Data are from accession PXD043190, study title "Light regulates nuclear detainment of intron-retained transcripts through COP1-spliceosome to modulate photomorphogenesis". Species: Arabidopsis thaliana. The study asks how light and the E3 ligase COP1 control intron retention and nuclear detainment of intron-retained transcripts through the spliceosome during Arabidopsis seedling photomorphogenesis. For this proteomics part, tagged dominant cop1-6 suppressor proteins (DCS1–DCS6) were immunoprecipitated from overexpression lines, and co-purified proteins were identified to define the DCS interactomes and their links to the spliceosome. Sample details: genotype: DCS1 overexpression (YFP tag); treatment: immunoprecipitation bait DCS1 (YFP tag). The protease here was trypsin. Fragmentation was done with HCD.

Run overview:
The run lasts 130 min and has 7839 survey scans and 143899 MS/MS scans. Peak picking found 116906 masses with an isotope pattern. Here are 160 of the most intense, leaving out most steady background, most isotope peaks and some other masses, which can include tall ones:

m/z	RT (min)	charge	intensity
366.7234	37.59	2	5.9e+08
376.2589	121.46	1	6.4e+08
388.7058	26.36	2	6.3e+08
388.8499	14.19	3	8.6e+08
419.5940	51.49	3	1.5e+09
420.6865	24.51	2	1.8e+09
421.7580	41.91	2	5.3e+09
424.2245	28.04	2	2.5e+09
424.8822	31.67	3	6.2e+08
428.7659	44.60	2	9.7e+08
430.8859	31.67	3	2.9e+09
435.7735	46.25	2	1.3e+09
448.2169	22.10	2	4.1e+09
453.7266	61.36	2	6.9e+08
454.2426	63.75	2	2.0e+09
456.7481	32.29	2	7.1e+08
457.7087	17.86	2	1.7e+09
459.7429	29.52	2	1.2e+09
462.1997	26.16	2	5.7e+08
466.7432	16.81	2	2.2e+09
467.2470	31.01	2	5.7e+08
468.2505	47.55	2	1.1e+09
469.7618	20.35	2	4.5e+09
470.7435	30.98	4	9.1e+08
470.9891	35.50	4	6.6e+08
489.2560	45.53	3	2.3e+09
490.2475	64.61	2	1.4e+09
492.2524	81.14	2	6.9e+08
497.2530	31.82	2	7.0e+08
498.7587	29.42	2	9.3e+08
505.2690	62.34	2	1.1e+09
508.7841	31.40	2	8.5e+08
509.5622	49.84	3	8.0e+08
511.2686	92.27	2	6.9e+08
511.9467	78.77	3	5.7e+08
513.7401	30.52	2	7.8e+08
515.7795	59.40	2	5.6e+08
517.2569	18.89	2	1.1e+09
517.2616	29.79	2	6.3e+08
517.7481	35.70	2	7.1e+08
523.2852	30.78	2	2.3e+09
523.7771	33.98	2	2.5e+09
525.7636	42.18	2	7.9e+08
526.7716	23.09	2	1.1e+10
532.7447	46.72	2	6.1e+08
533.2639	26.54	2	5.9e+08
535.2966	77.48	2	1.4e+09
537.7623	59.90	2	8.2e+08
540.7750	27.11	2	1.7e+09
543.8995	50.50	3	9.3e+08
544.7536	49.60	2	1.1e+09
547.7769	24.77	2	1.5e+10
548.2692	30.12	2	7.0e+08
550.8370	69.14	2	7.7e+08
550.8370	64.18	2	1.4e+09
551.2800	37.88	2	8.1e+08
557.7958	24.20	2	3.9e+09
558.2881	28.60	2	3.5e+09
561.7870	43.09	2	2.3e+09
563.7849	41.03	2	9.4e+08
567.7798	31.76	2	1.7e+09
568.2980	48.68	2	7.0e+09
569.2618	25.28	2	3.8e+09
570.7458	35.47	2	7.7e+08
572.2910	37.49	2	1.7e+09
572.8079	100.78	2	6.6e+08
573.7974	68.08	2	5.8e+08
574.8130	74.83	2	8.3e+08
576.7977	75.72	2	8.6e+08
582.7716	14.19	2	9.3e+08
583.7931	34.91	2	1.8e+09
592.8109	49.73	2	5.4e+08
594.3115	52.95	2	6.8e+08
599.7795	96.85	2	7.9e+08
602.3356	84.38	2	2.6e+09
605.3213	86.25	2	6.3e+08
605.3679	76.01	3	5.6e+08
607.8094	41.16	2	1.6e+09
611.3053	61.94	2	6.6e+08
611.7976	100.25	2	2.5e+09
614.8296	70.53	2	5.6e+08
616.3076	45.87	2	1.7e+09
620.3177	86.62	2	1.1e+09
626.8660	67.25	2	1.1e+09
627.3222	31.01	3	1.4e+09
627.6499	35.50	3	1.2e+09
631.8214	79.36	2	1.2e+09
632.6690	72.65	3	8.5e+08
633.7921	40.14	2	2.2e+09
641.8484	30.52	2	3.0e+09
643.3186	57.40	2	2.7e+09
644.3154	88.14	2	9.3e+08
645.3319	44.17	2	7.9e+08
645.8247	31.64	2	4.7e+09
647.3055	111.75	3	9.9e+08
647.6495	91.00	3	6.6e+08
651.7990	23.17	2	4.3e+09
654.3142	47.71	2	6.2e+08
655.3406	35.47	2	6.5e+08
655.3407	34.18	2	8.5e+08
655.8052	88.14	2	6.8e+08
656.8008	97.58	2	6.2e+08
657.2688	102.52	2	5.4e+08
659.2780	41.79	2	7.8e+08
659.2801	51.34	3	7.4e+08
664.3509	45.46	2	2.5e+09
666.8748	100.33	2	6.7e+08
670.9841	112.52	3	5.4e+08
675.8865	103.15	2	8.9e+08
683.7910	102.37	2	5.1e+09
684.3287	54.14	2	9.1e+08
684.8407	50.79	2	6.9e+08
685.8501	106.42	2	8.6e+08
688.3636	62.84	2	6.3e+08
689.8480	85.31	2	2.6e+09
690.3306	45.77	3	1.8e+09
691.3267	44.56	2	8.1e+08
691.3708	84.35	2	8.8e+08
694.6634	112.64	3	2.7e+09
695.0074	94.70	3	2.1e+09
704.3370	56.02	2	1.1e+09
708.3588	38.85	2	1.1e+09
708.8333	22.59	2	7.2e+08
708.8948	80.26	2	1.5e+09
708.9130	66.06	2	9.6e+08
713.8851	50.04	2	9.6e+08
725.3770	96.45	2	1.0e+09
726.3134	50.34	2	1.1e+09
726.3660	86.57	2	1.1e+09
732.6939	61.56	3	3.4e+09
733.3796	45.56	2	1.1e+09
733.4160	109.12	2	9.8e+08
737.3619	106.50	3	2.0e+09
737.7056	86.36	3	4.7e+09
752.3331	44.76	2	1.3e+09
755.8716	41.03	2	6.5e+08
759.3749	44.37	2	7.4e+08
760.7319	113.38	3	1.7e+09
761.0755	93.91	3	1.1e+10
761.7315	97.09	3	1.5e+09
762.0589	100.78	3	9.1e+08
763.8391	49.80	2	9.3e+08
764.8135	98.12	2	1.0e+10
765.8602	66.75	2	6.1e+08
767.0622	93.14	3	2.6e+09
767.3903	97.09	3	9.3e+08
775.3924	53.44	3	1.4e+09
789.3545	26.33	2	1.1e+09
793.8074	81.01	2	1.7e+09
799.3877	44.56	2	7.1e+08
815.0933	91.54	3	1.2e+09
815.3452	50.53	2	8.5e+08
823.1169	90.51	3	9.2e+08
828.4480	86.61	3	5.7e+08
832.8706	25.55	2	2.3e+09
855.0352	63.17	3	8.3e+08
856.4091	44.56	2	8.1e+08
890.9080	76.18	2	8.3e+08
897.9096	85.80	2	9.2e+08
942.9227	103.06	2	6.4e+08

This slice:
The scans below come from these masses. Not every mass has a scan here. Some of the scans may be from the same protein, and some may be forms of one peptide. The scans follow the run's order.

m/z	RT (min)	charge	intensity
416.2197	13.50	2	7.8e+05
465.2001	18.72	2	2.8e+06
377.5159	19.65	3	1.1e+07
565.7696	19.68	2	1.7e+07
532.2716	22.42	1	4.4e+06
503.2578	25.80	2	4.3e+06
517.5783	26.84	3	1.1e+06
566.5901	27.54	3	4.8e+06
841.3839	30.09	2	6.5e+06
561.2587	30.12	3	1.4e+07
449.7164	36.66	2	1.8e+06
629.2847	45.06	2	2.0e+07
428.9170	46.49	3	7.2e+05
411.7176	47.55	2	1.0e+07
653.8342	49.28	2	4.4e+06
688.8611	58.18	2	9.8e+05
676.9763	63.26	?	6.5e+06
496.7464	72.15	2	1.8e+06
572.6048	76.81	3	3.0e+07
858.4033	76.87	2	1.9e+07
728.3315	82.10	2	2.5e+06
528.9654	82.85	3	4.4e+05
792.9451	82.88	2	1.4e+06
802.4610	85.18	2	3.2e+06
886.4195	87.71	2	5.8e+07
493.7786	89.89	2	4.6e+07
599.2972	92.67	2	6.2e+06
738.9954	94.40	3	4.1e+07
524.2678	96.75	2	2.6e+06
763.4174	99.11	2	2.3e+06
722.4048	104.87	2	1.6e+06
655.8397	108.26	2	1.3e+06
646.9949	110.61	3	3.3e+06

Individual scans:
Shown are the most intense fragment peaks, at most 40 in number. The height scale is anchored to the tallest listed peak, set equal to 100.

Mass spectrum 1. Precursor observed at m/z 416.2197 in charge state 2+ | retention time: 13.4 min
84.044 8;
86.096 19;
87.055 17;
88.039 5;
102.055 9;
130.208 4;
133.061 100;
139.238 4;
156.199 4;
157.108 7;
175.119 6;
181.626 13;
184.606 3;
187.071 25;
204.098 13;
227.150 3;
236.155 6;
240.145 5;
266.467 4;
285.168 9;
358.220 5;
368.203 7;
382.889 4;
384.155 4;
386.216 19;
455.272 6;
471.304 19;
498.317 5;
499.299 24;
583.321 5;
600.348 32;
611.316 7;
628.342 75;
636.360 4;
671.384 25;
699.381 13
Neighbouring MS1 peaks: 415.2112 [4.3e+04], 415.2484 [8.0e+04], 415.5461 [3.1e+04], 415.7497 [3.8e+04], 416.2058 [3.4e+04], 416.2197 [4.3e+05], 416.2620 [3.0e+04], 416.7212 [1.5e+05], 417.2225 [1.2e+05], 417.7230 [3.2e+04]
Match: RQTIEAN (very strong)
What each peak is: imm E-H2O = 84.044, imm L/I = 86.096, imm N = 87.055, imm E = 102.055, y1 = 133.061, y2-NH3 = 187.071, y2 = 204.098, b2 = 285.168, a3 = 358.220, b3-H2O = 368.203, b3 = 386.216, a4 = 471.304, b4 = 499.299, a5 = 600.348, b5-NH3 = 611.316, b5 = 628.342, a6 = 671.384, b6 = 699.381

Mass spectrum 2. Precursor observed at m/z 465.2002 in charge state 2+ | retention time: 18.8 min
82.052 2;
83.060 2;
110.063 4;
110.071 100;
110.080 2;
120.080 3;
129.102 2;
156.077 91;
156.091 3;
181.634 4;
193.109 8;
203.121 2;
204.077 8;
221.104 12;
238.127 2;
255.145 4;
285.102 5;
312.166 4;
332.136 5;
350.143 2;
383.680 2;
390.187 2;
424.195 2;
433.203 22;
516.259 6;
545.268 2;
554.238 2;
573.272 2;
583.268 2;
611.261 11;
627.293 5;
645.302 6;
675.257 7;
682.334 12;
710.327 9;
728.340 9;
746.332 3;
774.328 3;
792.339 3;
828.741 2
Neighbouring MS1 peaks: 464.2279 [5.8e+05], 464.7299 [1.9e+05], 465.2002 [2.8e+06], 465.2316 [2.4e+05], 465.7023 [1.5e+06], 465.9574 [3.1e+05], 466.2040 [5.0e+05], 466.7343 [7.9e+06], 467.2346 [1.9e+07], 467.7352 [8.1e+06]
Match: HM[Oxidation]EGFGVH (very strong)
What each peak is: imm H = 110.071, imm F = 120.080, y1 = 156.077, b2-CH4SO = 221.104, y2 = 255.145, b2 = 285.102, y3 = 312.166, p-CH4SO++ = 433.203, y5 = 516.259, b5-CH4SO = 554.238, b6-CH4SO = 611.261, y6-H2O = 627.293, y6 = 645.302, b6 = 675.257, b7-CH4SO = 710.327, y7-CH4SO = 728.340, a7 = 746.332, b7 = 774.328, y7 = 792.339

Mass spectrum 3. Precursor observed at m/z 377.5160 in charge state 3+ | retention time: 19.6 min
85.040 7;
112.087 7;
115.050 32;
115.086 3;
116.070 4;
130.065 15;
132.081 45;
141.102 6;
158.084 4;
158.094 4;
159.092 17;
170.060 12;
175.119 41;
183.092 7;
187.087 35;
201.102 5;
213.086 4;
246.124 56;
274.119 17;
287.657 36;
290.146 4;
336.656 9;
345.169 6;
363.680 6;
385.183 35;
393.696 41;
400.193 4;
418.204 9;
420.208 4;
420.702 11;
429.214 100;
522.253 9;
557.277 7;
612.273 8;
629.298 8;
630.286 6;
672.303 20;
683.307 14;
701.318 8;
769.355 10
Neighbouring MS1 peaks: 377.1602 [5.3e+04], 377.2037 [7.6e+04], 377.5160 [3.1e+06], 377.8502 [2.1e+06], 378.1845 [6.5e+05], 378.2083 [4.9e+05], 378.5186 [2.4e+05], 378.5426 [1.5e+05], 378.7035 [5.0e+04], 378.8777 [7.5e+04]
Match: SWAPDRQDR (very strong)
What each peak is: imm R-NH3 = 112.087, y1-NH3 = 158.094, imm W = 159.092, y1 = 175.119, PD internal = 213.086, a2 = 246.124, b2 = 274.119, y4++ = 287.657, y2 = 290.146, y5-NH3++ = 336.656, y5++ = 345.169, y6-NH3++ = 385.183, y6++ = 393.696, y3-H2O = 400.193, y3 = 418.204, y7-H2O++ = 420.208, y7-NH3++ = 420.702, y7++ = 429.214, y8++ = 522.253, y4-NH3 = 557.277, PDRQD internal = 612.273, y5-NH3 = 672.303, y6-NH3 = 769.355

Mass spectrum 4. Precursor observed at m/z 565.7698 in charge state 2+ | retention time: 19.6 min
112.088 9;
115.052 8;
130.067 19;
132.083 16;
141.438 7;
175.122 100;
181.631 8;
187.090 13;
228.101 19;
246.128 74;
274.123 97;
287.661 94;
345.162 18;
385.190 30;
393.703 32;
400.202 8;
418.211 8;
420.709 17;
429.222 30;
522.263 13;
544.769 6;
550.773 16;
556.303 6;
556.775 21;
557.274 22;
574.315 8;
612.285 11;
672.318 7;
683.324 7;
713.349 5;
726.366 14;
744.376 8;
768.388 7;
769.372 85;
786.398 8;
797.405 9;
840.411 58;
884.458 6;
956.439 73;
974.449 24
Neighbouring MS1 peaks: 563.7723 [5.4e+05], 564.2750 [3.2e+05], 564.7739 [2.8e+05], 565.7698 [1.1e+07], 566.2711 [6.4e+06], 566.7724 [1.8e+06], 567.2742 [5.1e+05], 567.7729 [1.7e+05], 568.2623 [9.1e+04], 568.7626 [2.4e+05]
The same neutral mass as scan 3, at another charge and at about the same time. Shared peaks include scan 3's b2, y1, y3, y4++, y6++, y7++ and y8++.
Match: SWAPDRQDR (very strong)
What each peak is: imm R-NH3 = 112.088, y1 = 175.122, a2 = 246.128, b2 = 274.123, y4++ = 287.661, b3 = 345.162, y6-NH3++ = 385.190, y6++ = 393.703, y3-H2O = 400.202, y3 = 418.211, y7-NH3++ = 420.709, y7++ = 429.222, y8++ = 522.263, y4-H2O = 556.303, p-H2O++ = 556.775, p-H2O++ iso1 = 557.274, y4 = 574.315, PDRQD internal = 612.285, y5-NH3 = 672.318, b6 = 713.349, y6-H2O = 768.388, y6-NH3 = 769.372, y6 = 786.398, y7-NH3 = 840.411, b8 = 956.439

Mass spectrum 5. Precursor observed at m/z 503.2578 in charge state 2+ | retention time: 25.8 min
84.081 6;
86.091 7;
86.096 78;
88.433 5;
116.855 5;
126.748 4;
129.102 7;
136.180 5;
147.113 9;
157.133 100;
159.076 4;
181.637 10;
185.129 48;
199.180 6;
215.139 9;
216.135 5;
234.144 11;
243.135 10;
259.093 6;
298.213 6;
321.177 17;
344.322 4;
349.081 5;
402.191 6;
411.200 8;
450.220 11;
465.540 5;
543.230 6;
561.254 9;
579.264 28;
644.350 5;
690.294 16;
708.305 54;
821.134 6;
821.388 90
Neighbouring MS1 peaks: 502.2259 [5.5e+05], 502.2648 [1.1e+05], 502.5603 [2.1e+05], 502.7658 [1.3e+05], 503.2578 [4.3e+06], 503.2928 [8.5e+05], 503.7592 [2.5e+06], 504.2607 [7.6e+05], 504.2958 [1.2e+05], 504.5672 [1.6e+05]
Match: ALLEEESSK (very strong)
What each peak is: imm K-NH3 = 84.081, imm L/I = 86.096, y1-H2O = 129.102, y1 = 147.113, a2 = 157.133, b2 = 185.129, LE-CO internal = 215.139, y2-H2O = 216.135, y2 = 234.144, LE internal = 243.135, EE internal = 259.093, b3 = 298.213, y3 = 321.177, y7-H2O++ = 402.191, y7++ = 411.200, y4 = 450.220, y5-H2O = 561.254, y5 = 579.264, y6-H2O = 690.294, y6 = 708.305, y7 = 821.388

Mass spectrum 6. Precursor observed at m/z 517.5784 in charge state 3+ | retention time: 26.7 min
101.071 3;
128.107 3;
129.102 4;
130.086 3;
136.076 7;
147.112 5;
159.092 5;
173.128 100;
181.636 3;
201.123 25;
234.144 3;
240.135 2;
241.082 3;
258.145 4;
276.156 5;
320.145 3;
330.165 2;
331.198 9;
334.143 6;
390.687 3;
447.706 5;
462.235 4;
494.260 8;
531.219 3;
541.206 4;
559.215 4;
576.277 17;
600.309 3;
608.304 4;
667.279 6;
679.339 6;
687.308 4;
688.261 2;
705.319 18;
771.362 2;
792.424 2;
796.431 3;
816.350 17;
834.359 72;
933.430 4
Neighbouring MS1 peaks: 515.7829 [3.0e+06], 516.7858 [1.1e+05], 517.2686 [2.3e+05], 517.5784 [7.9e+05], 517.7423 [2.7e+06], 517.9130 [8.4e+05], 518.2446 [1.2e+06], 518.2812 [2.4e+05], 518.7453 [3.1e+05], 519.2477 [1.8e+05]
Match: HRDEEINYYPSK (very strong)
What each peak is: y1-H2O = 129.102, y1-NH3 = 130.086, imm Y = 136.076, y1 = 147.112, y2 = 234.144, b2-H2O = 276.156, y3 = 331.198, b5++ = 334.143, b6++ = 390.687, b7++ = 447.706, y4 = 494.260, b5 = 667.279, y6 = 771.362

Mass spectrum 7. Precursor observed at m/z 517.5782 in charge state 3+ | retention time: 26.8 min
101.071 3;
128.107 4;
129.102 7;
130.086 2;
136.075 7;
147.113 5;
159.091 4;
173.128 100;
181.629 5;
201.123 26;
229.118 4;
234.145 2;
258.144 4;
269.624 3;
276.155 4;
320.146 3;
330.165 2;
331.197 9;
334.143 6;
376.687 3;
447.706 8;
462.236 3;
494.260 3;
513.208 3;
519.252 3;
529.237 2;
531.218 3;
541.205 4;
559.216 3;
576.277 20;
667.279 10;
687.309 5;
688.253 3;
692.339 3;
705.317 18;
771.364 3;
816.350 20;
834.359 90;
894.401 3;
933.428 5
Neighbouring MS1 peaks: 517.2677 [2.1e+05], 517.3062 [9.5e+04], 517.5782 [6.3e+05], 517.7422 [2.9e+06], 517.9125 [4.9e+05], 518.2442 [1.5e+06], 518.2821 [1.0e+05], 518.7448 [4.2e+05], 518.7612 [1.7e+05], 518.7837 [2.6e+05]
Same precursor as scan 6 and at about the same time. Recurring here: scan 6's b5, b5++, b7++, y1, y2, y3, y4 and y6.
Match: HRDEEINYYPSK (very strong)
What each peak is: y1-H2O = 129.102, y1-NH3 = 130.086, imm Y = 136.075, y1 = 147.113, y2 = 234.145, b4++ = 269.624, b2-H2O = 276.155, y3 = 331.197, b5++ = 334.143, b7++ = 447.706, y4 = 494.260, b8++ = 529.237, b5 = 667.279, y6 = 771.364, b7 = 894.401

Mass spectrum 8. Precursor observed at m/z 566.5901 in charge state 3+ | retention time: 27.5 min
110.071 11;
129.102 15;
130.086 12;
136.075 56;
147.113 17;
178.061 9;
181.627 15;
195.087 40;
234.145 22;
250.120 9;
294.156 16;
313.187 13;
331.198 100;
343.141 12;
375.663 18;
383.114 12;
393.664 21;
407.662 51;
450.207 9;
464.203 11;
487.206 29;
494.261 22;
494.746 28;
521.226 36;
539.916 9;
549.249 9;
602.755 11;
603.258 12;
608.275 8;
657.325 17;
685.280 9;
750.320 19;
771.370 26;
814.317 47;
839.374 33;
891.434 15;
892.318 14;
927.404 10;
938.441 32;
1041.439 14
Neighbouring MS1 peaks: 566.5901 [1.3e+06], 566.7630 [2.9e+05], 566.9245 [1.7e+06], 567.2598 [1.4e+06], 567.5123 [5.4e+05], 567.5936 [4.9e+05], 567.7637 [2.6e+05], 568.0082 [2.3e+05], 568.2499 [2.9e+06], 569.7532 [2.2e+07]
Relative to scan 6, this peptide measures about 147.04 Da heavier. The peaks in common include scan 6's y1, y2, y3, y4 and y6. Moved by the same mass, divided by the ion's charge: that scan's b5 to 814.317 (b6 here), b5++ to 407.662 (b6++ here), b6++ to 464.203 (b7++ here), b7++ to 521.226 (b8++ here).
Match: M[Oxidation]HRDEEINYYPSK (strong) or MH[Oxidation]RDEEINYYPSK (very weak)
What each peak is for the leading candidate: imm H = 110.071, y1-H2O = 129.102, y1-NH3 = 130.086, imm Y = 136.075, y1 = 147.113, y2 = 234.145, y3-H2O = 313.187, y3 = 331.198, b5++ = 343.141, b6++ = 407.662, b7++ = 464.203, DEEI internal = 487.206, y4 = 494.261, b8++ = 521.226, b9++ = 602.755, b9++ iso1 = 603.258, y5 = 657.325, b5 = 685.280, b6-CH4SO = 750.320, y6 = 771.370, b6 = 814.317, b7 = 927.404, b8 = 1041.439

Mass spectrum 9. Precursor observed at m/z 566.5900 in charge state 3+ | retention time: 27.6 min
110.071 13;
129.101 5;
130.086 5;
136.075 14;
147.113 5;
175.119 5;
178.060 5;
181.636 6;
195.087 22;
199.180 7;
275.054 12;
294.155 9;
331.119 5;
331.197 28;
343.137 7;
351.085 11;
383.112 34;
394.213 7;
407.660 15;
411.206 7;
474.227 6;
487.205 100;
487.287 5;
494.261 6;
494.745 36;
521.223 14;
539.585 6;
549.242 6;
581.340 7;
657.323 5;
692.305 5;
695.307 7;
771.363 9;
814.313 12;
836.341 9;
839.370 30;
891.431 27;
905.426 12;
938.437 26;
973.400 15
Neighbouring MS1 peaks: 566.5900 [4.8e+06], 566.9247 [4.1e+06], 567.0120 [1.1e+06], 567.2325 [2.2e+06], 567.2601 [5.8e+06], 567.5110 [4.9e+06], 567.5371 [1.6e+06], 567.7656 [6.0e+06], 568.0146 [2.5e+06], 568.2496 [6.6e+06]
Same precursor as scan 8 and at about the same time. Shared peaks include that scan's b6, b6++, b8++, y1, y3, y4, y5 and y6.
Match: M[Oxidation]HRDEEINYYPSK (strong)
What each peak is: imm H = 110.071, y1-H2O = 129.101, y1-NH3 = 130.086, imm Y = 136.075, y1 = 147.113, y3 = 331.197, b5++ = 343.137, b6++ = 407.660, DEEI internal = 487.205, y4 = 494.261, b8++ = 521.223, y5 = 657.323, y6 = 771.363, b6 = 814.313

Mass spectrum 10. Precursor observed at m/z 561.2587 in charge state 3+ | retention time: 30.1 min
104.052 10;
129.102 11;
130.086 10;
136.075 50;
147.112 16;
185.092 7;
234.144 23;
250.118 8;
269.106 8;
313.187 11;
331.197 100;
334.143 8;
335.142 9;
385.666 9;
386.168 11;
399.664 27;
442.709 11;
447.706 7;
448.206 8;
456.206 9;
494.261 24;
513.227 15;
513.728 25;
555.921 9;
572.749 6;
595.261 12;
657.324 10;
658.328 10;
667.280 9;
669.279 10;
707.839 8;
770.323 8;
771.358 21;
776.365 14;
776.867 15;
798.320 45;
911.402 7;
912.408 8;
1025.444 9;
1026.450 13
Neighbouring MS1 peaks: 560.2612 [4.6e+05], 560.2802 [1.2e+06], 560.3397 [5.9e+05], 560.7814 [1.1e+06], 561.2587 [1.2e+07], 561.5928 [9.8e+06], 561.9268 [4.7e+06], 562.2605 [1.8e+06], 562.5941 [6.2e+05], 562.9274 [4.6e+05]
Against scan 9, the neutral mass is about 15.99 Da lighter. The peaks in common include scan 9's y1, y3, y4 and y5. Moved by the same mass, divided by the ion's charge: scan 9's b5++ to 335.142, b6 to 798.320, b6++ to 399.664, b8++ to 513.227.
Match: MHRDEEINYYPSK (very strong)
What each peak is: imm M = 104.052, y1-H2O = 129.102, y1-NH3 = 130.086, imm Y = 136.075, y1 = 147.112, PS internal = 185.092, y2 = 234.144, b2 = 269.106, y3-H2O = 313.187, y3 = 331.197, b5++ = 335.142, b6++ = 399.664, b7++ = 456.206, y4 = 494.261, b8++ = 513.227, y5 = 657.324, b10-H2O++ = 667.280, b5 = 669.279, a6 = 770.323, b6 = 798.320, b7 = 911.402, b8 = 1025.444

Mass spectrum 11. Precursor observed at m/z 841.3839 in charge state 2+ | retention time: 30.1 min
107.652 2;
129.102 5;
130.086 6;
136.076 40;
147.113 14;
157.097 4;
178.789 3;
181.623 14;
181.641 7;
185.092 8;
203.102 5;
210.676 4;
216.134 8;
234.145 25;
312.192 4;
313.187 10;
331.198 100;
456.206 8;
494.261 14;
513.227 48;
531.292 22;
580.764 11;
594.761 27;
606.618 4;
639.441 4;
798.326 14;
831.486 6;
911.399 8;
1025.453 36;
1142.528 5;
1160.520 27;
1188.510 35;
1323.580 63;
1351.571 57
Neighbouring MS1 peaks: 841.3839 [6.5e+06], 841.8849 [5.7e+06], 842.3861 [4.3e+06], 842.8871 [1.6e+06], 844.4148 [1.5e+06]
The same neutral mass as scan 10, at another charge and at about the same time. Recurring here: scan 10's b7, b7++, b8, b8++, y1, y2, y3 and y4.
Match: MHRDEEINYYPSK (very strong)
What each peak is: y1-H2O = 129.102, y1-NH3 = 130.086, imm Y = 136.076, y1 = 147.113, PS-CO internal = 157.097, PS internal = 185.092, y2-H2O = 216.134, y2 = 234.145, y3-H2O = 313.187, y3 = 331.198, b7++ = 456.206, y4 = 494.261, b8++ = 513.227, b9++ = 594.761, b6 = 798.326, b7 = 911.399, b8 = 1025.453, y9 = 1142.528, a9 = 1160.520, b9 = 1188.510, a10 = 1323.580, b10 = 1351.571

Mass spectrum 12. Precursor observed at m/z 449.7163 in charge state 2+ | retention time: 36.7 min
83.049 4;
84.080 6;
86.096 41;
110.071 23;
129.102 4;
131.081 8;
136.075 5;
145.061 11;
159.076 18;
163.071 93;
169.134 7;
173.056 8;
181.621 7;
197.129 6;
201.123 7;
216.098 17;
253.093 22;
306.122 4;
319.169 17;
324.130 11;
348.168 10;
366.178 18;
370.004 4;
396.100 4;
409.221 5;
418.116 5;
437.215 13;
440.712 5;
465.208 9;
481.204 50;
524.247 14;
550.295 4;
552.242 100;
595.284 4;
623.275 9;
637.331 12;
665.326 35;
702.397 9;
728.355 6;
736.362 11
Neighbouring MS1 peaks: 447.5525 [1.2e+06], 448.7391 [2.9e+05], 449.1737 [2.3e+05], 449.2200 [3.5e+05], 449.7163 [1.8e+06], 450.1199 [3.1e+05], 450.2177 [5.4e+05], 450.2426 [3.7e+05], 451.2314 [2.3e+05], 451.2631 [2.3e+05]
Match: DLHDAIASG (very strong)
What each peak is: imm L/I = 86.096, imm H = 110.071, AS-CO internal = 131.081, y2-H2O = 145.061, AS internal = 159.076, y2 = 163.071, a2 = 201.123, y3-H2O = 216.098, HD internal = 253.093, HDA internal = 324.130, b3-H2O = 348.168, b3 = 366.178, LHDA internal = 437.215, p-H2O++ = 440.712, b4 = 481.204, a5 = 524.247, b5 = 552.242, a6 = 637.331, b6 = 665.326, b7 = 736.362

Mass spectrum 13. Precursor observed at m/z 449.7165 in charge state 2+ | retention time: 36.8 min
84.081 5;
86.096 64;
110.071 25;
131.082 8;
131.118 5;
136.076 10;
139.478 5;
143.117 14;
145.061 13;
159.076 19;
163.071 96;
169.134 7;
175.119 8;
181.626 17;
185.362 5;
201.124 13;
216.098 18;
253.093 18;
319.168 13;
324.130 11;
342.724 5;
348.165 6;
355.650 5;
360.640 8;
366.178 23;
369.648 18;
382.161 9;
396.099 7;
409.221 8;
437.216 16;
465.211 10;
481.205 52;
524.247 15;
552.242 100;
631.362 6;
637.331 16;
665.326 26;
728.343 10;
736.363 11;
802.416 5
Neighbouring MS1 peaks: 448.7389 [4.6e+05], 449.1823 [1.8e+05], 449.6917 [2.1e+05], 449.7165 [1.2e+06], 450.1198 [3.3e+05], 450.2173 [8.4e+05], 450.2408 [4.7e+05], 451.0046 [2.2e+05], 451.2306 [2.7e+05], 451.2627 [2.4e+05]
Same precursor as scan 12 and at about the same time. Shared peaks include scan 12's b3, b4, b5, b6, b7 and y2.
Match: DLHDAIASG (very strong)
What each peak is: imm L/I = 86.096, imm H = 110.071, AS-CO internal = 131.082, y2-H2O = 145.061, AS internal = 159.076, y2 = 163.071, a2 = 201.124, y3-H2O = 216.098, HD internal = 253.093, HDA internal = 324.130, b3-H2O = 348.165, b3 = 366.178, LHDA internal = 437.216, b4 = 481.205, a5 = 524.247, b5 = 552.242, a6 = 637.331, b6 = 665.326, b7 = 736.363

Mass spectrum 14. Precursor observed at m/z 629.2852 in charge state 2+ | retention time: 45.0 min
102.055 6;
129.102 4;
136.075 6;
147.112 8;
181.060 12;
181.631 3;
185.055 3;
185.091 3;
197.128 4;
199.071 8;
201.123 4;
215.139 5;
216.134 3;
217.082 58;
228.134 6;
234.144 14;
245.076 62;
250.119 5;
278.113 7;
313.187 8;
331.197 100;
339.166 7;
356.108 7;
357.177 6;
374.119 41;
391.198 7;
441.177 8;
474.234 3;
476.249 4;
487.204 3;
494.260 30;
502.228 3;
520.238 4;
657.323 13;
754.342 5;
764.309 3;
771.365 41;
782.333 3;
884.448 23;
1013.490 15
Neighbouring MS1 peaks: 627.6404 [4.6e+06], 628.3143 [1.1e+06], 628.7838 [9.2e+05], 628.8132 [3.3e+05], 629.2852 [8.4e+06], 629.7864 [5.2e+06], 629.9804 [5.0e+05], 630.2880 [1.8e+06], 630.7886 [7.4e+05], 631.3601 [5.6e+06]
Compared with scan 7, this peptide measures about 293.16 Da lighter. Recurring here: that scan's y1, y2, y3, y4 and y6. Shifted by that mass: that scan's b5 to 374.119 (b3 here).
Match: DEEINYYPSK (very strong)
What each peak is: imm E = 102.055, y1-H2O = 129.102, imm Y = 136.075, y1 = 147.112, PS internal = 185.091, y2-H2O = 216.134, a2 = 217.082, IN internal = 228.134, y2 = 234.144, b2 = 245.076, NY-CO internal = 250.119, NY internal = 278.113, y3-H2O = 313.187, y3 = 331.197, EIN-H2O internal = 339.166, b3-H2O = 356.108, EIN internal = 357.177, b3 = 374.119, INY internal = 391.198, NYY internal = 441.177, y4-H2O = 476.249, b4 = 487.204, y4 = 494.260, EINY internal = 520.238, y5 = 657.323, y6-NH3 = 754.342, b6 = 764.309, y6 = 771.365, y7 = 884.448, y8 = 1013.490

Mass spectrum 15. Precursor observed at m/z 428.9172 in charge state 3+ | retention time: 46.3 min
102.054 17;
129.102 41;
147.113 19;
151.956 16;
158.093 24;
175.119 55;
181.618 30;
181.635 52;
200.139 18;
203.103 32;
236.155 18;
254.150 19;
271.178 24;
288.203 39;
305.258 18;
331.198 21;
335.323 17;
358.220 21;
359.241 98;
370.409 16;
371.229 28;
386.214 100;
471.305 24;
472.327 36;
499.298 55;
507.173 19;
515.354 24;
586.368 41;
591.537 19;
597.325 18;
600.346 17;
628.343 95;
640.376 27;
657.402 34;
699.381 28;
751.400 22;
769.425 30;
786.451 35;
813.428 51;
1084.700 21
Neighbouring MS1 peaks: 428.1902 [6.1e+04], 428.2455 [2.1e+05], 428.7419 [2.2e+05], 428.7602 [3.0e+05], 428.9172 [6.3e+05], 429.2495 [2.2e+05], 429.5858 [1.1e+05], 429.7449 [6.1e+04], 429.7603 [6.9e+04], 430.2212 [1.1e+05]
Compared with scan 1, the neutral mass is about 453.30 Da heavier. Shared peaks include scan 1's b3, b4, b5 and b6. Moved by the same mass: that scan's y1 to 586.368 (y5 here), y2 to 657.402 (y6 here).
Match: RQTIEANLALR (very strong)
What each peak is: imm E = 102.054, y1-NH3 = 158.093, y1 = 175.119, y2-NH3 = 271.178, y2 = 288.203, a3 = 358.220, y3 = 359.241, b3 = 386.214, a4 = 471.305, y4 = 472.327, b4 = 499.298, y5 = 586.368, a5 = 600.346, b5 = 628.343, y6-NH3 = 640.376, y6 = 657.402, b6 = 699.381, y7-NH3 = 769.425, y7 = 786.451, b7 = 813.428

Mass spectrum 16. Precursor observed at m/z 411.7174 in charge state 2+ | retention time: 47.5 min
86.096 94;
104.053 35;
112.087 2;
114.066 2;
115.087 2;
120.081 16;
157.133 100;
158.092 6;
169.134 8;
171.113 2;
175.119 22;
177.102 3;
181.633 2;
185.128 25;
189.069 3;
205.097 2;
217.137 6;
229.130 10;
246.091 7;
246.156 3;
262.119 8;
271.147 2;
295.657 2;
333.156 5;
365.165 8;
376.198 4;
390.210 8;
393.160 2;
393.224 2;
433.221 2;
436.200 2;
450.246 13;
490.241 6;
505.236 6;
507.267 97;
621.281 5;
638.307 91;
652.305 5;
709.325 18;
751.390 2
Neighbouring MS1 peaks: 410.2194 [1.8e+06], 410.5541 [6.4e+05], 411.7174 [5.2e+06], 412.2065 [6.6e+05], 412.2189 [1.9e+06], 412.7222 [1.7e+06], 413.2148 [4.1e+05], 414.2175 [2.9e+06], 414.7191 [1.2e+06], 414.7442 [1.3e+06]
Match: ALMGGFAR (very strong)
What each peak is: imm L/I = 86.096, imm M = 104.053, imm R-NH3 = 112.087, imm F = 120.081, a2 = 157.133, y1-NH3 = 158.092, y1 = 175.119, GF-CO internal = 177.102, b2 = 185.128, MG internal = 189.069, GF internal = 205.097, y2-NH3 = 229.130, MGG internal = 246.091, y2 = 246.156, GGF internal = 262.119, GGFA internal = 333.156, y7++ = 376.198, MGGF internal = 393.160, y3 = 393.224, y4-NH3 = 433.221, y4 = 450.246, y5-NH3 = 490.241, y5 = 507.267, y6-NH3 = 621.281, y6 = 638.307, y7 = 751.390

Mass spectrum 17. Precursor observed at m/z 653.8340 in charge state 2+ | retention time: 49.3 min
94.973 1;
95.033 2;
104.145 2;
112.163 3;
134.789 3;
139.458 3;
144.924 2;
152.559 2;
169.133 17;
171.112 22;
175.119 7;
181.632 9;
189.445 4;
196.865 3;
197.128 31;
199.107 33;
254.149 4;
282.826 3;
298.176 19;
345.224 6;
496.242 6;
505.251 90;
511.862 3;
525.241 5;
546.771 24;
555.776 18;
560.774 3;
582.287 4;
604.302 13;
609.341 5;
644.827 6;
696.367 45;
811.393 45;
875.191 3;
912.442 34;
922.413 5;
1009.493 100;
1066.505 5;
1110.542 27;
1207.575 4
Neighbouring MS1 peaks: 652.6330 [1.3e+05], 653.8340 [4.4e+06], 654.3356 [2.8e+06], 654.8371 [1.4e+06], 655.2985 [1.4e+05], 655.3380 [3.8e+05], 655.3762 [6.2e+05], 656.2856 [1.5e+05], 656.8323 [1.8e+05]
Match: VPTPTN[Deamidated]SYTGIR (very strong)
What each peak is: a2 = 169.133, GI internal = 171.112, y1 = 175.119, b2 = 197.128, PT internal = 199.107, b3 = 298.176, y3 = 345.224, y9-H2O++ = 496.242, y9++ = 505.251, y10-H2O++ = 546.771, y10++ = 555.776, y11++ = 604.302, y5 = 609.341, p-H2O++ = 644.827, y6 = 696.367, y7 = 811.393, y8 = 912.442, y9 = 1009.493, y10 = 1110.542

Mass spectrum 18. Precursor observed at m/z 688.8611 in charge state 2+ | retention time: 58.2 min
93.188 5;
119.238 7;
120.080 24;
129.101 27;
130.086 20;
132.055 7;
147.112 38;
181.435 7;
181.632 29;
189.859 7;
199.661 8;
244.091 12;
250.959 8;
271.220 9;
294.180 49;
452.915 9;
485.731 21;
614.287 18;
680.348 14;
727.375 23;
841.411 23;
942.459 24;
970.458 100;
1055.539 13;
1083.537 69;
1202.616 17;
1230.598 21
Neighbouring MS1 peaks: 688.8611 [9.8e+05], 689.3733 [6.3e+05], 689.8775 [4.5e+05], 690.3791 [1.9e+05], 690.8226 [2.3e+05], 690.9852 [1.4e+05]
Match: AREQELNELFK (very strong)
What each peak is: imm F = 120.080, y1-H2O = 129.101, y1-NH3 = 130.086, y1 = 147.112, NE internal = 244.091, y2 = 294.180, b8++ = 485.731, b5 = 614.287, p-NH3++ = 680.348, b6 = 727.375, b7 = 841.411, a8 = 942.459, b8 = 970.458, a9 = 1055.539, b9 = 1083.537, a10 = 1202.616, b10 = 1230.598

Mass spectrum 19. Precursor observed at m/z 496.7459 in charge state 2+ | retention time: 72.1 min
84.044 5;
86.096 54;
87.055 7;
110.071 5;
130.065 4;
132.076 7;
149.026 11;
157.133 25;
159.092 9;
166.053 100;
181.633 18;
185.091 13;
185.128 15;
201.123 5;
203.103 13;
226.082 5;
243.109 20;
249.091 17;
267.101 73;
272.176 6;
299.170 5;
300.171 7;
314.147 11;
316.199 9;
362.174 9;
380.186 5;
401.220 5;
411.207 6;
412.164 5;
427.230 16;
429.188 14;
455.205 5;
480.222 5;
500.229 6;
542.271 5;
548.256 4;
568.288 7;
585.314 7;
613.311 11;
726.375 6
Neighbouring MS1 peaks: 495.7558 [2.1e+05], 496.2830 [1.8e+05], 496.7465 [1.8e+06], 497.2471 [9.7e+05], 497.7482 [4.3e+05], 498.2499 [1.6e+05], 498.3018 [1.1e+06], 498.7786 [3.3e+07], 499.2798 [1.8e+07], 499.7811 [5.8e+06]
Match: LANQWLTM[Oxidation] (very strong)
What each peak is: imm Q-NH3 = 84.044, imm L/I = 86.096, imm N = 87.055, a2 = 157.133, imm W = 159.092, y1 = 166.053, b2 = 185.128, y2-CH4SO = 203.103, NQ internal = 243.109, y2-H2O = 249.091, y2 = 267.101, WL-CO internal = 272.176, b3 = 299.170, WL internal = 300.171, ANQ internal = 314.147, y3-H2O = 362.174, y3 = 380.186, WLT internal = 401.220, b4 = 427.230, NQW internal = 429.188, ANQW internal = 500.229, NQWL internal = 542.271, y4-H2O = 548.256, a5 = 585.314, b5 = 613.311

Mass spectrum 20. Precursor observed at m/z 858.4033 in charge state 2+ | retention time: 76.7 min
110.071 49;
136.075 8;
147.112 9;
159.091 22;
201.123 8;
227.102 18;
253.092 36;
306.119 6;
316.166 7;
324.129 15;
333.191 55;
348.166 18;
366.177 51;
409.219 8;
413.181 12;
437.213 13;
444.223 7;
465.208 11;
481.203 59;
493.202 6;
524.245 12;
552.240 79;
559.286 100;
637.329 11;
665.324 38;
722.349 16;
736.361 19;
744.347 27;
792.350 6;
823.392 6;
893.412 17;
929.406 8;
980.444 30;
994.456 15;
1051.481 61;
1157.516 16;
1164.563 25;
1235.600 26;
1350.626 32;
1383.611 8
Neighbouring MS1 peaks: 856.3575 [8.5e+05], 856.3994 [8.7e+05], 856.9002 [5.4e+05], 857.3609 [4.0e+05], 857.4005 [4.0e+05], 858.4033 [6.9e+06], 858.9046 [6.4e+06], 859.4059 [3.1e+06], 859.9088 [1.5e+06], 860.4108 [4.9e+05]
Against scan 13, this peptide measures about 817.37 Da heavier. The peaks in common include scan 13's b3, b4, b5, b6 and b7. Moved by the same mass: that scan's y2 to 980.444 (y8 here).
Match: DLHDAIASGNYPEWK (very strong)
What each peak is: imm H = 110.071, imm Y = 136.075, y1 = 147.112, imm W = 159.091, a2 = 201.123, PE internal = 227.102, HD internal = 253.092, y2-NH3 = 316.166, HDA internal = 324.129, y2 = 333.191, b3-H2O = 348.166, b3 = 366.177, PEW internal = 413.181, LHDA internal = 437.213, y3-H2O = 444.223, b4 = 481.203, a5 = 524.245, b5 = 552.240, y4 = 559.286, a6 = 637.329, b6 = 665.324, y5 = 722.349, b7 = 736.361, y13++ = 744.347, b8 = 823.392, y7 = 893.412, y8 = 980.444, b10 = 994.456, y9 = 1051.481, b11 = 1157.516, y10 = 1164.563, y11 = 1235.600, y12 = 1350.626, b13 = 1383.611

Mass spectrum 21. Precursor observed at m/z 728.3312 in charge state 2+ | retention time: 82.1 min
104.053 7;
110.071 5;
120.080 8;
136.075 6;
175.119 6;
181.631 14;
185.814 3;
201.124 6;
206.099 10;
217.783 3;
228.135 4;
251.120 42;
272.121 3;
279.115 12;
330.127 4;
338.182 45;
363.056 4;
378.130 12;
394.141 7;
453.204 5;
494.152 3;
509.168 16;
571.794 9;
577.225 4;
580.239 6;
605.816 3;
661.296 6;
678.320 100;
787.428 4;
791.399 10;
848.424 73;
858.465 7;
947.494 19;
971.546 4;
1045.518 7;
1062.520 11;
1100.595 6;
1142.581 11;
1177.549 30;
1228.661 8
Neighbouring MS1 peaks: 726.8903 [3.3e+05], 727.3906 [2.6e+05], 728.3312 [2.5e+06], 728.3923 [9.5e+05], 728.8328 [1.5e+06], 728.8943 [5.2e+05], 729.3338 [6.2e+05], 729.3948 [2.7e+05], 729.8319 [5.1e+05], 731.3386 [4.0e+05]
Match: MFDDVGIPQDYR (very strong)
What each peak is: imm M = 104.053, imm F = 120.080, imm Y = 136.075, y1 = 175.119, a2 = 251.120, b2 = 279.115, DDV internal = 330.127, y2 = 338.182, FDD internal = 378.130, b3 = 394.141, y3 = 453.204, b4 = 509.168, y5-NH3 = 661.296, y5 = 678.320, y6 = 791.399, y7 = 848.424, y8 = 947.494, y9 = 1062.520, y10 = 1177.549

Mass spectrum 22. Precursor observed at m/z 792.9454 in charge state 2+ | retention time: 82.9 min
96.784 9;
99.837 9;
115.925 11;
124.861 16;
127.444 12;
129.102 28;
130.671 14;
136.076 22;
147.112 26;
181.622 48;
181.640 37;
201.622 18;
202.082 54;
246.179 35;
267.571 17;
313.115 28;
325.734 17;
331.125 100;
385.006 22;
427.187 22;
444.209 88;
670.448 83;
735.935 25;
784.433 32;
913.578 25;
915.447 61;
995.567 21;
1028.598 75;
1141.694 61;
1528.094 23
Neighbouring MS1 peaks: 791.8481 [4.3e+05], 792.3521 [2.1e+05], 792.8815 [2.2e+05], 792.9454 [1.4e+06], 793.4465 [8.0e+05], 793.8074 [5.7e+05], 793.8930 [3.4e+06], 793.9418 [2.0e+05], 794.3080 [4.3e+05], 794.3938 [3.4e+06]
Match: NSELIDKDPLTLVK (very strong)
What each peak is: y1-H2O = 129.102, y1 = 147.112, b2 = 202.082, y2 = 246.179, b3-H2O = 313.115, b3 = 331.125, b4-NH3 = 427.187, b4 = 444.209, y6 = 670.448, y13++ = 735.935, p-NH3++ = 784.433, y8 = 913.578, b8 = 915.447, y9 = 1028.598, y10 = 1141.694

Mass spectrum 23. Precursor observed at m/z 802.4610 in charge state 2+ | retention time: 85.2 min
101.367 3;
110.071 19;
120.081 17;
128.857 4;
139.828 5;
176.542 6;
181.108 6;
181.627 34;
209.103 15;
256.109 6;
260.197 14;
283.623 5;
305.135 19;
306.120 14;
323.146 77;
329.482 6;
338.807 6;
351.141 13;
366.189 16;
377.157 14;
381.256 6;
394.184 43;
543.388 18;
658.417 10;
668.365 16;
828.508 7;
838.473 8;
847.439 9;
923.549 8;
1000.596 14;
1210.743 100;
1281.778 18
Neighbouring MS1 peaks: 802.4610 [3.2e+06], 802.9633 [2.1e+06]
Match: ANHAPIATAVDIGILK (very strong)
What each peak is: imm H = 110.071, HA-CO internal = 181.108, HA internal = 209.103, y2 = 260.197, b3-H2O = 305.135, b3-NH3 = 306.120, b3 = 323.146, a4 = 366.189, b4-NH3 = 377.157, b4 = 394.184, y5 = 543.388, y6 = 658.417, b9 = 847.439, y10 = 1000.596, y12 = 1210.743, y13 = 1281.778

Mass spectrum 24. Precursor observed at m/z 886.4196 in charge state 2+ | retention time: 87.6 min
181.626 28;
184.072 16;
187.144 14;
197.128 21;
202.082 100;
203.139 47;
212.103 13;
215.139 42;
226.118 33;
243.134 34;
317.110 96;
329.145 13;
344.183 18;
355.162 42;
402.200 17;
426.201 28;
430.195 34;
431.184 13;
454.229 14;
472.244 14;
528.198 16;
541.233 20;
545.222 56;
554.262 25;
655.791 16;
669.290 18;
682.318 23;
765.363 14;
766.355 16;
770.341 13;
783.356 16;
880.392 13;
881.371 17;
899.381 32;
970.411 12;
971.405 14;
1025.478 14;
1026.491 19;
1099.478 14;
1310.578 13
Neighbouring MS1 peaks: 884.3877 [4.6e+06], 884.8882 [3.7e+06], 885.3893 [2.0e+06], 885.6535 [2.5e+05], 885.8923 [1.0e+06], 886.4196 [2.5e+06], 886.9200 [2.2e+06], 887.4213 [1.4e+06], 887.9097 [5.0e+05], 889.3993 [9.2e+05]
Match: NSDIDPQEAQQTLEIA (very strong)
What each peak is: b2-H2O = 184.072, TL-CO internal = 187.144, TL-H2O internal = 197.128, b2 = 202.082, y2 = 203.139, TL internal = 215.139, PQ internal = 226.118, LE internal = 243.134, b3 = 317.110, QEA internal = 329.145, TLE internal = 344.183, PQE internal = 355.162, a4 = 402.200, PQEA internal = 426.201, b4 = 430.195, IDPQ internal = 454.229, QTLE internal = 472.244, b5-NH3 = 528.198, b5 = 545.222, PQEAQ internal = 554.262, PQEAQQ internal = 682.318, b7 = 770.341, b8-H2O = 881.371, b8 = 899.381, b9 = 970.411

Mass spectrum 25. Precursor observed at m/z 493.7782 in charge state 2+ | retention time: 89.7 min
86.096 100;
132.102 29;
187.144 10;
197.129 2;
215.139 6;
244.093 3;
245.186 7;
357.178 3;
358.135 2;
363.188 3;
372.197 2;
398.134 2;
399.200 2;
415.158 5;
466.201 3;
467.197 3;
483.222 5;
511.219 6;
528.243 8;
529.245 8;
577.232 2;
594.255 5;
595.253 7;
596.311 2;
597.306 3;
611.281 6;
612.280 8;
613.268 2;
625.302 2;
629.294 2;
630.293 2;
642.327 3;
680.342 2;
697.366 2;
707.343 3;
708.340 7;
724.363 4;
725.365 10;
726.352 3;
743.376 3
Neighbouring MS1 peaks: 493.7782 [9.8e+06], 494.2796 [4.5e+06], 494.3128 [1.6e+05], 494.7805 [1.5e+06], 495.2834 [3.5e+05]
Match: IGNNEITIL (very strong)
What each peak is: imm L/I = 86.096, y1 = 132.102, IT-CO internal = 187.144, IT-H2O internal = 197.129, IT internal = 215.139, NE internal = 244.093, y2 = 245.186, NEI internal = 357.178, NNE internal = 358.135, b4 = 399.200, GNNE internal = 415.158, b5-NH3 = 511.219, b5 = 528.243, b7-H2O = 724.363

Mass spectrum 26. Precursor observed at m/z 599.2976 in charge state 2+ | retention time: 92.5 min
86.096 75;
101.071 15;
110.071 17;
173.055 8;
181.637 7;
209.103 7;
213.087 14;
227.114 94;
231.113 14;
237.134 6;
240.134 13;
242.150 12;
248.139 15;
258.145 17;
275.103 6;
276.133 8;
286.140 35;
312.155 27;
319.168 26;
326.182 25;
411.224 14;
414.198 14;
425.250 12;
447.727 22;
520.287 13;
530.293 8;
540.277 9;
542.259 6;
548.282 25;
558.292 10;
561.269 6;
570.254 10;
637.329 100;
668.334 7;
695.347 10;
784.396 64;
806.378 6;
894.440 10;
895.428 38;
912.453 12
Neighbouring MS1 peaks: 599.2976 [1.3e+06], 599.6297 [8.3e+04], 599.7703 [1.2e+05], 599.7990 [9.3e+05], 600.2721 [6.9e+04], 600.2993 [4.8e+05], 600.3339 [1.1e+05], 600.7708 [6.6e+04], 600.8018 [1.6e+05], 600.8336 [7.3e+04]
Match: DGIQFPDVVHA (very strong)
What each peak is: imm L/I = 86.096, imm Q = 101.071, imm H = 110.071, b2 = 173.055, y2-H2O = 209.103, PD internal = 213.087, y2 = 227.114, VH internal = 237.134, IQ internal = 242.150, QF-CO internal = 248.139, a3 = 258.145, QF internal = 276.133, b3 = 286.140, PDV internal = 312.155, y6++ = 319.168, y3 = 326.182, PDVV internal = 411.224, b4 = 414.198, y4 = 425.250, y8-H2O++ = 447.727, y5 = 540.277, PDVVH internal = 548.282, b5 = 561.269, y6 = 637.329, y7 = 784.396, y8-H2O = 894.440, y8-NH3 = 895.428, y8 = 912.453

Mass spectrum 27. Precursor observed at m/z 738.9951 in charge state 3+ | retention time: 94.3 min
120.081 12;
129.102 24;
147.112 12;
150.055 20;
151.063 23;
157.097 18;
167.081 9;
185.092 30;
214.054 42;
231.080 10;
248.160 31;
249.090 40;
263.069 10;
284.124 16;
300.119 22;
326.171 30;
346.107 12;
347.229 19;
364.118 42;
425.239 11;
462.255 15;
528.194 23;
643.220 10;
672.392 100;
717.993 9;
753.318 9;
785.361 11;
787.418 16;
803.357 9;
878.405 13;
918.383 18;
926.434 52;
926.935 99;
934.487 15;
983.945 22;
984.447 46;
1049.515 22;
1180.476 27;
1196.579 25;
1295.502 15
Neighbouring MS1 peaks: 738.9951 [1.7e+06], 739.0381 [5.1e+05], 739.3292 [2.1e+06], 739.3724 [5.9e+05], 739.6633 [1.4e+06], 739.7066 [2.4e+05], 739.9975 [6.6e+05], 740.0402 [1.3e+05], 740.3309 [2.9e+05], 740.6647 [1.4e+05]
Match: TM[Oxidation]DPADEDKFDFDPLDVTK (very strong)
What each peak is: imm F = 120.081, y1-H2O = 129.102, y1 = 147.112, b2-CH4SO = 185.092, b2-H2O = 231.080, y2 = 248.160, b2 = 249.090, M[Oxidation]D internal = 263.069, DPA internal = 284.124, b3-CH4SO = 300.119, DPL internal = 326.171, b3-H2O = 346.107, y3 = 347.229, b3 = 364.118, PLDV internal = 425.239, y4 = 462.255, PADED internal = 528.194, y6 = 672.392, y7 = 787.418, y16++ = 926.434, y16++ iso1 = 926.935, y8 = 934.487, y17++ = 983.945, y17++ iso1 = 984.447, y9 = 1049.515, y10 = 1196.579

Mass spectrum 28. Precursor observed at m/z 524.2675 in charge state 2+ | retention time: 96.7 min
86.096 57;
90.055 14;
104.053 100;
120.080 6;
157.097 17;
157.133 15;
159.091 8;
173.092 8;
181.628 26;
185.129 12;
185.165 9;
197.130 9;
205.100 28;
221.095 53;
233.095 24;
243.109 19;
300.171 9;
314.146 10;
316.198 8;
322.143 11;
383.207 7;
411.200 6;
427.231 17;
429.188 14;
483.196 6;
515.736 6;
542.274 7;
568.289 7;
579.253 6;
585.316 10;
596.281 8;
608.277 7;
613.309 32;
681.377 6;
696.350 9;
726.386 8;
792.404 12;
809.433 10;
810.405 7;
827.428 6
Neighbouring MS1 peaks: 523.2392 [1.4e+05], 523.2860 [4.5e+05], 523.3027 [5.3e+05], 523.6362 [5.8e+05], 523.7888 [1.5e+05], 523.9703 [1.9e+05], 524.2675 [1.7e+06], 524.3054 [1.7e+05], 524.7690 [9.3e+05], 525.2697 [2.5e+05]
Against scan 19, this peptide measures about 55.04 Da heavier. Shared peaks include that scan's b2, b4 and b5. Shifted by that mass: that scan's y1 to 221.095 (y2 here), y2 to 322.143 (y3 here).
Match: LANQWLTMA (very strong)
What each peak is: imm L/I = 86.096, y1 = 90.055, imm M = 104.053, a2 = 157.133, imm W = 159.091, b2 = 185.129, TM-CO internal = 205.100, y2 = 221.095, TM internal = 233.095, NQ internal = 243.109, WL internal = 300.171, ANQ internal = 314.146, y3 = 322.143, b4 = 427.231, NQW internal = 429.188, NQWL internal = 542.274, a5 = 585.316, b5-NH3 = 596.281, b5 = 613.309, b7-H2O = 809.433

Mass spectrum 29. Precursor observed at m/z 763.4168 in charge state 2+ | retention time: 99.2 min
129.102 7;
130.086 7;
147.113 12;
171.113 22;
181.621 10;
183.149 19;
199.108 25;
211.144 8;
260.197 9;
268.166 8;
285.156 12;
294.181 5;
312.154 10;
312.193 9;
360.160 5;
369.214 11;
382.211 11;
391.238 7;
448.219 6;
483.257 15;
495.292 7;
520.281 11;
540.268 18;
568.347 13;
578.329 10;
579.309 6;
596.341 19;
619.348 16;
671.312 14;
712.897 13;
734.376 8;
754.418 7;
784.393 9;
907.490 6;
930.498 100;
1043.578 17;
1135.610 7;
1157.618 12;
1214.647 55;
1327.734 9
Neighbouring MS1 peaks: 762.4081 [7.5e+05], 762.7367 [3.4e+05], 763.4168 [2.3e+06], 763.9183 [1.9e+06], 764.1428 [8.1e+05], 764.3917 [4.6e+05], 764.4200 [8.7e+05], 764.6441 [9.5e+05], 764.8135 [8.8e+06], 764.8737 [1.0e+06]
Match: TPIGNLPVDVEMIK (very strong)
What each peak is: y1-H2O = 129.102, y1-NH3 = 130.086, y1 = 147.113, a2 = 171.113, PI-CO internal = 183.149, b2 = 199.108, PI internal = 211.144, y2 = 260.197, PIG internal = 268.166, IGN internal = 285.156, b3-H2O = 294.181, PVD internal = 312.154, b3 = 312.193, VEM internal = 360.160, b4 = 369.214, PIGN internal = 382.211, y3 = 391.238, b5 = 483.257, PIGNL internal = 495.292, y4 = 520.281, PVDVE internal = 540.268, a6 = 568.347, b6-H2O = 578.329, b6 = 596.341, y5 = 619.348, PVDVEM internal = 671.312, y13++ = 712.897, y6 = 734.376, p-H2O++ = 754.418, b9 = 907.490, y8 = 930.498, y9 = 1043.578, b11 = 1135.610, y10 = 1157.618, y11 = 1214.647, y12 = 1327.734

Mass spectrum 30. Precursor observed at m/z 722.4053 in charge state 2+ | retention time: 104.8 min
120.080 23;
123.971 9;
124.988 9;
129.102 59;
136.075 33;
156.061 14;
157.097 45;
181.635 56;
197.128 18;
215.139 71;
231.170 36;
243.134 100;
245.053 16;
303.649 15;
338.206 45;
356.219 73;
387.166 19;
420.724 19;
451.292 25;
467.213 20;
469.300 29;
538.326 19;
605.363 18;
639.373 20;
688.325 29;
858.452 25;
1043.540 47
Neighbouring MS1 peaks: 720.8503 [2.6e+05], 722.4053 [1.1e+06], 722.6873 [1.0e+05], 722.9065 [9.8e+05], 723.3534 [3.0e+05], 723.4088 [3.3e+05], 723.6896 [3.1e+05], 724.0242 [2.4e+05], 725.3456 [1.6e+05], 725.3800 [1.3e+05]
Match: EIILSTNSGQIGVL (strong)
What each peak is: GV-CO internal = 129.102, GV internal = 157.097, a2 = 215.139, y2 = 231.170, b2 = 243.134, b3-H2O = 338.206, b3 = 356.219, b4-H2O = 451.292, b4 = 469.300, b5-H2O = 538.326, b6-H2O = 639.373, b8 = 858.452, b10 = 1043.540

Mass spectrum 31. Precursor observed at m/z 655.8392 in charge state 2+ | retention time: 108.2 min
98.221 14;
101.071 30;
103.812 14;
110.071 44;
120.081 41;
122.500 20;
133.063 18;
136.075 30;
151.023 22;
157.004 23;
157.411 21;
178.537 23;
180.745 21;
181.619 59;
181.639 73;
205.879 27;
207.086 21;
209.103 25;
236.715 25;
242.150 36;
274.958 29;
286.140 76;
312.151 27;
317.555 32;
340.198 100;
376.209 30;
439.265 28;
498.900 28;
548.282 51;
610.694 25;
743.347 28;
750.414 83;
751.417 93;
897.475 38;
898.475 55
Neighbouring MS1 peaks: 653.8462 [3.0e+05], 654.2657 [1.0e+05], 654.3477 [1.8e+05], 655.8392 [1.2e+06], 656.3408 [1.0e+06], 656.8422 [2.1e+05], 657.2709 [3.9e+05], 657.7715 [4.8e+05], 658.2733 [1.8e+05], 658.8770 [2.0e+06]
Relative to scan 26, the neutral mass is about 113.08 Da heavier. The peaks in common include scan 26's b3. Shifted by that mass: scan 26's y2 to 340.198 (y3 here), y3 to 439.265 (y4 here), y6 to 750.414 (y7 here), y7 to 897.475 (y8 here).
Match: DGIQFPDVVHAL (strong)
What each peak is: imm Q = 101.071, imm H = 110.071, imm F = 120.081, b3 = 286.140, y3 = 340.198, y4 = 439.265, PDVVH internal = 548.282, y7 = 750.414, y8 = 897.475

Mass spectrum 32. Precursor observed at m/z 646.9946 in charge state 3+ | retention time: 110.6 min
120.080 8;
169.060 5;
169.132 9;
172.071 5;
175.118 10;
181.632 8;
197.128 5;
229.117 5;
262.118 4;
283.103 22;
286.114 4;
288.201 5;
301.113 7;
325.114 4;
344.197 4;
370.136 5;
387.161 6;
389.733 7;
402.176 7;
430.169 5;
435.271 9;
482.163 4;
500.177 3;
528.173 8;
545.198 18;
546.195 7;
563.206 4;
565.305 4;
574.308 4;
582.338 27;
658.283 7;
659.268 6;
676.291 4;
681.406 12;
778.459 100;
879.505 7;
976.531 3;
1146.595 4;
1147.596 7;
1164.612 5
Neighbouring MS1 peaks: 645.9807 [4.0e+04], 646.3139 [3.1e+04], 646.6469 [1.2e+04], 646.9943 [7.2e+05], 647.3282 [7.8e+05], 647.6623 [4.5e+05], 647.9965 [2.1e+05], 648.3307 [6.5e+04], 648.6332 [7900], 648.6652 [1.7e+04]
Match: EGNFDLVGNNTPVFFIR (very strong)
What each peak is: imm F = 120.080, b2-H2O = 169.060, PV-CO internal = 169.132, GN internal = 172.071, y1 = 175.118, PV internal = 197.128, DL internal = 229.117, NF internal = 262.118, b3-H2O = 283.103, GNN internal = 286.114, y2 = 288.201, b3 = 301.113, PVF internal = 344.197, GNNT internal = 387.161, y6++ = 389.733, b4-H2O = 430.169, y3 = 435.271, b5-H2O = 545.198, b5 = 563.206, y4 = 582.338, b6-H2O = 658.283, b6-NH3 = 659.268, b6 = 676.291, y5 = 681.406, y6 = 778.459, y7 = 879.505, y8-NH3 = 976.531, y10-H2O = 1146.595, y10-NH3 = 1147.596, y10 = 1164.612

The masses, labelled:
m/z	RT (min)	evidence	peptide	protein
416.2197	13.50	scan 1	RQTIEAN	atpE
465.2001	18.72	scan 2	HM[Oxidation]EGFGVH	CAT3
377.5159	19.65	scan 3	SWAPDRQDR	CAT3
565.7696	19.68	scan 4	SWAPDRQDR	CAT3
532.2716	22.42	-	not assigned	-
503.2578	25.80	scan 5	ALLEEESSK	At2g20280
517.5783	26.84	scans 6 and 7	HRDEEINYYPSK	CAT3
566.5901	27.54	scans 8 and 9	M[Oxidation]HRDEEINYYPSK	CAT3
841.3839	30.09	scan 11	MHRDEEINYYPSK	CAT3
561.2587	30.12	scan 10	MHRDEEINYYPSK	CAT3
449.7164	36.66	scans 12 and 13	DLHDAIASG	CAT3
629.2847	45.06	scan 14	DEEINYYPSK	CAT3
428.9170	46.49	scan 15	RQTIEANLALR	atpE
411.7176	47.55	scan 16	ALMGGFAR	atpE
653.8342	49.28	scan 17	VPTPTN[Deamidated]SYTGIR	CAT3
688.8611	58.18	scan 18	AREQELNELFK	At2g20280
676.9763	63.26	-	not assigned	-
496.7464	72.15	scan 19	LANQWLTM[Oxidation]	atpE
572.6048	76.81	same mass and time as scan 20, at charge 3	DLHDAIASGNYPEWK	CAT3
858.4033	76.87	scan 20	DLHDAIASGNYPEWK	CAT3
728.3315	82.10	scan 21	MFDDVGIPQDYR	CAT3
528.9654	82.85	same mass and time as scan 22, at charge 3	NSELIDKDPLTLVK	At4g01037
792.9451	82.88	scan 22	NSELIDKDPLTLVK	At4g01037
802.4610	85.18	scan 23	ANHAPIATAVDIGILK	atpE
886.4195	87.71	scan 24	NSDIDPQEAQQTLEIA	atpE
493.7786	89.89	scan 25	IGNNEITIL	atpE
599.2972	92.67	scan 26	DGIQFPDVVHA	CAT3
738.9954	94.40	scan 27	TM[Oxidation]DPADEDKFDFDPLDVTK	CAT3
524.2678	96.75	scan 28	LANQWLTMA	atpE
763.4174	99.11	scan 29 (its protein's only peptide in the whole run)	TPIGNLPVDVEMIK	AmmeMemoRadiSam system protein B (Q9SIR5) (rests on one peptide)
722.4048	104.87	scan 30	EIILSTNSGQIGVL	atpE
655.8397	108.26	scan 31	DGIQFPDVVHAL	CAT3
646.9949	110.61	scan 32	EGNFDLVGNNTPVFFIR	CAT3

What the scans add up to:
- Scans 1, 15, 16, 19, 23, 24, 25, 28 and 30: 9 peptides of ATP synthase epsilon chain, chloroplastic (atpE, P09468). These scans cover residues 21-50, 53-77, 84-99 and 110-120 of its 132 residues.
- Scans 2, 3, 4, 6, 7, 8, 9, 10, 11, 12, 13, 14, 17, 20, 21, 26, 27, 31 and 32: 13 peptides of Catalase-3 (CAT3, Q42547). These scans cover residues 130-158, 189-208, 254-268, 273-291, 384-396, 406-417 and 437-445 of its 492 residues.
- Scans 5 and 18: 2 peptides of Zinc finger CCCH domain-containing protein 21 (At2g20280, Q9SK74). These scans cover residues 65-75 and 208-216 of its 371 residues.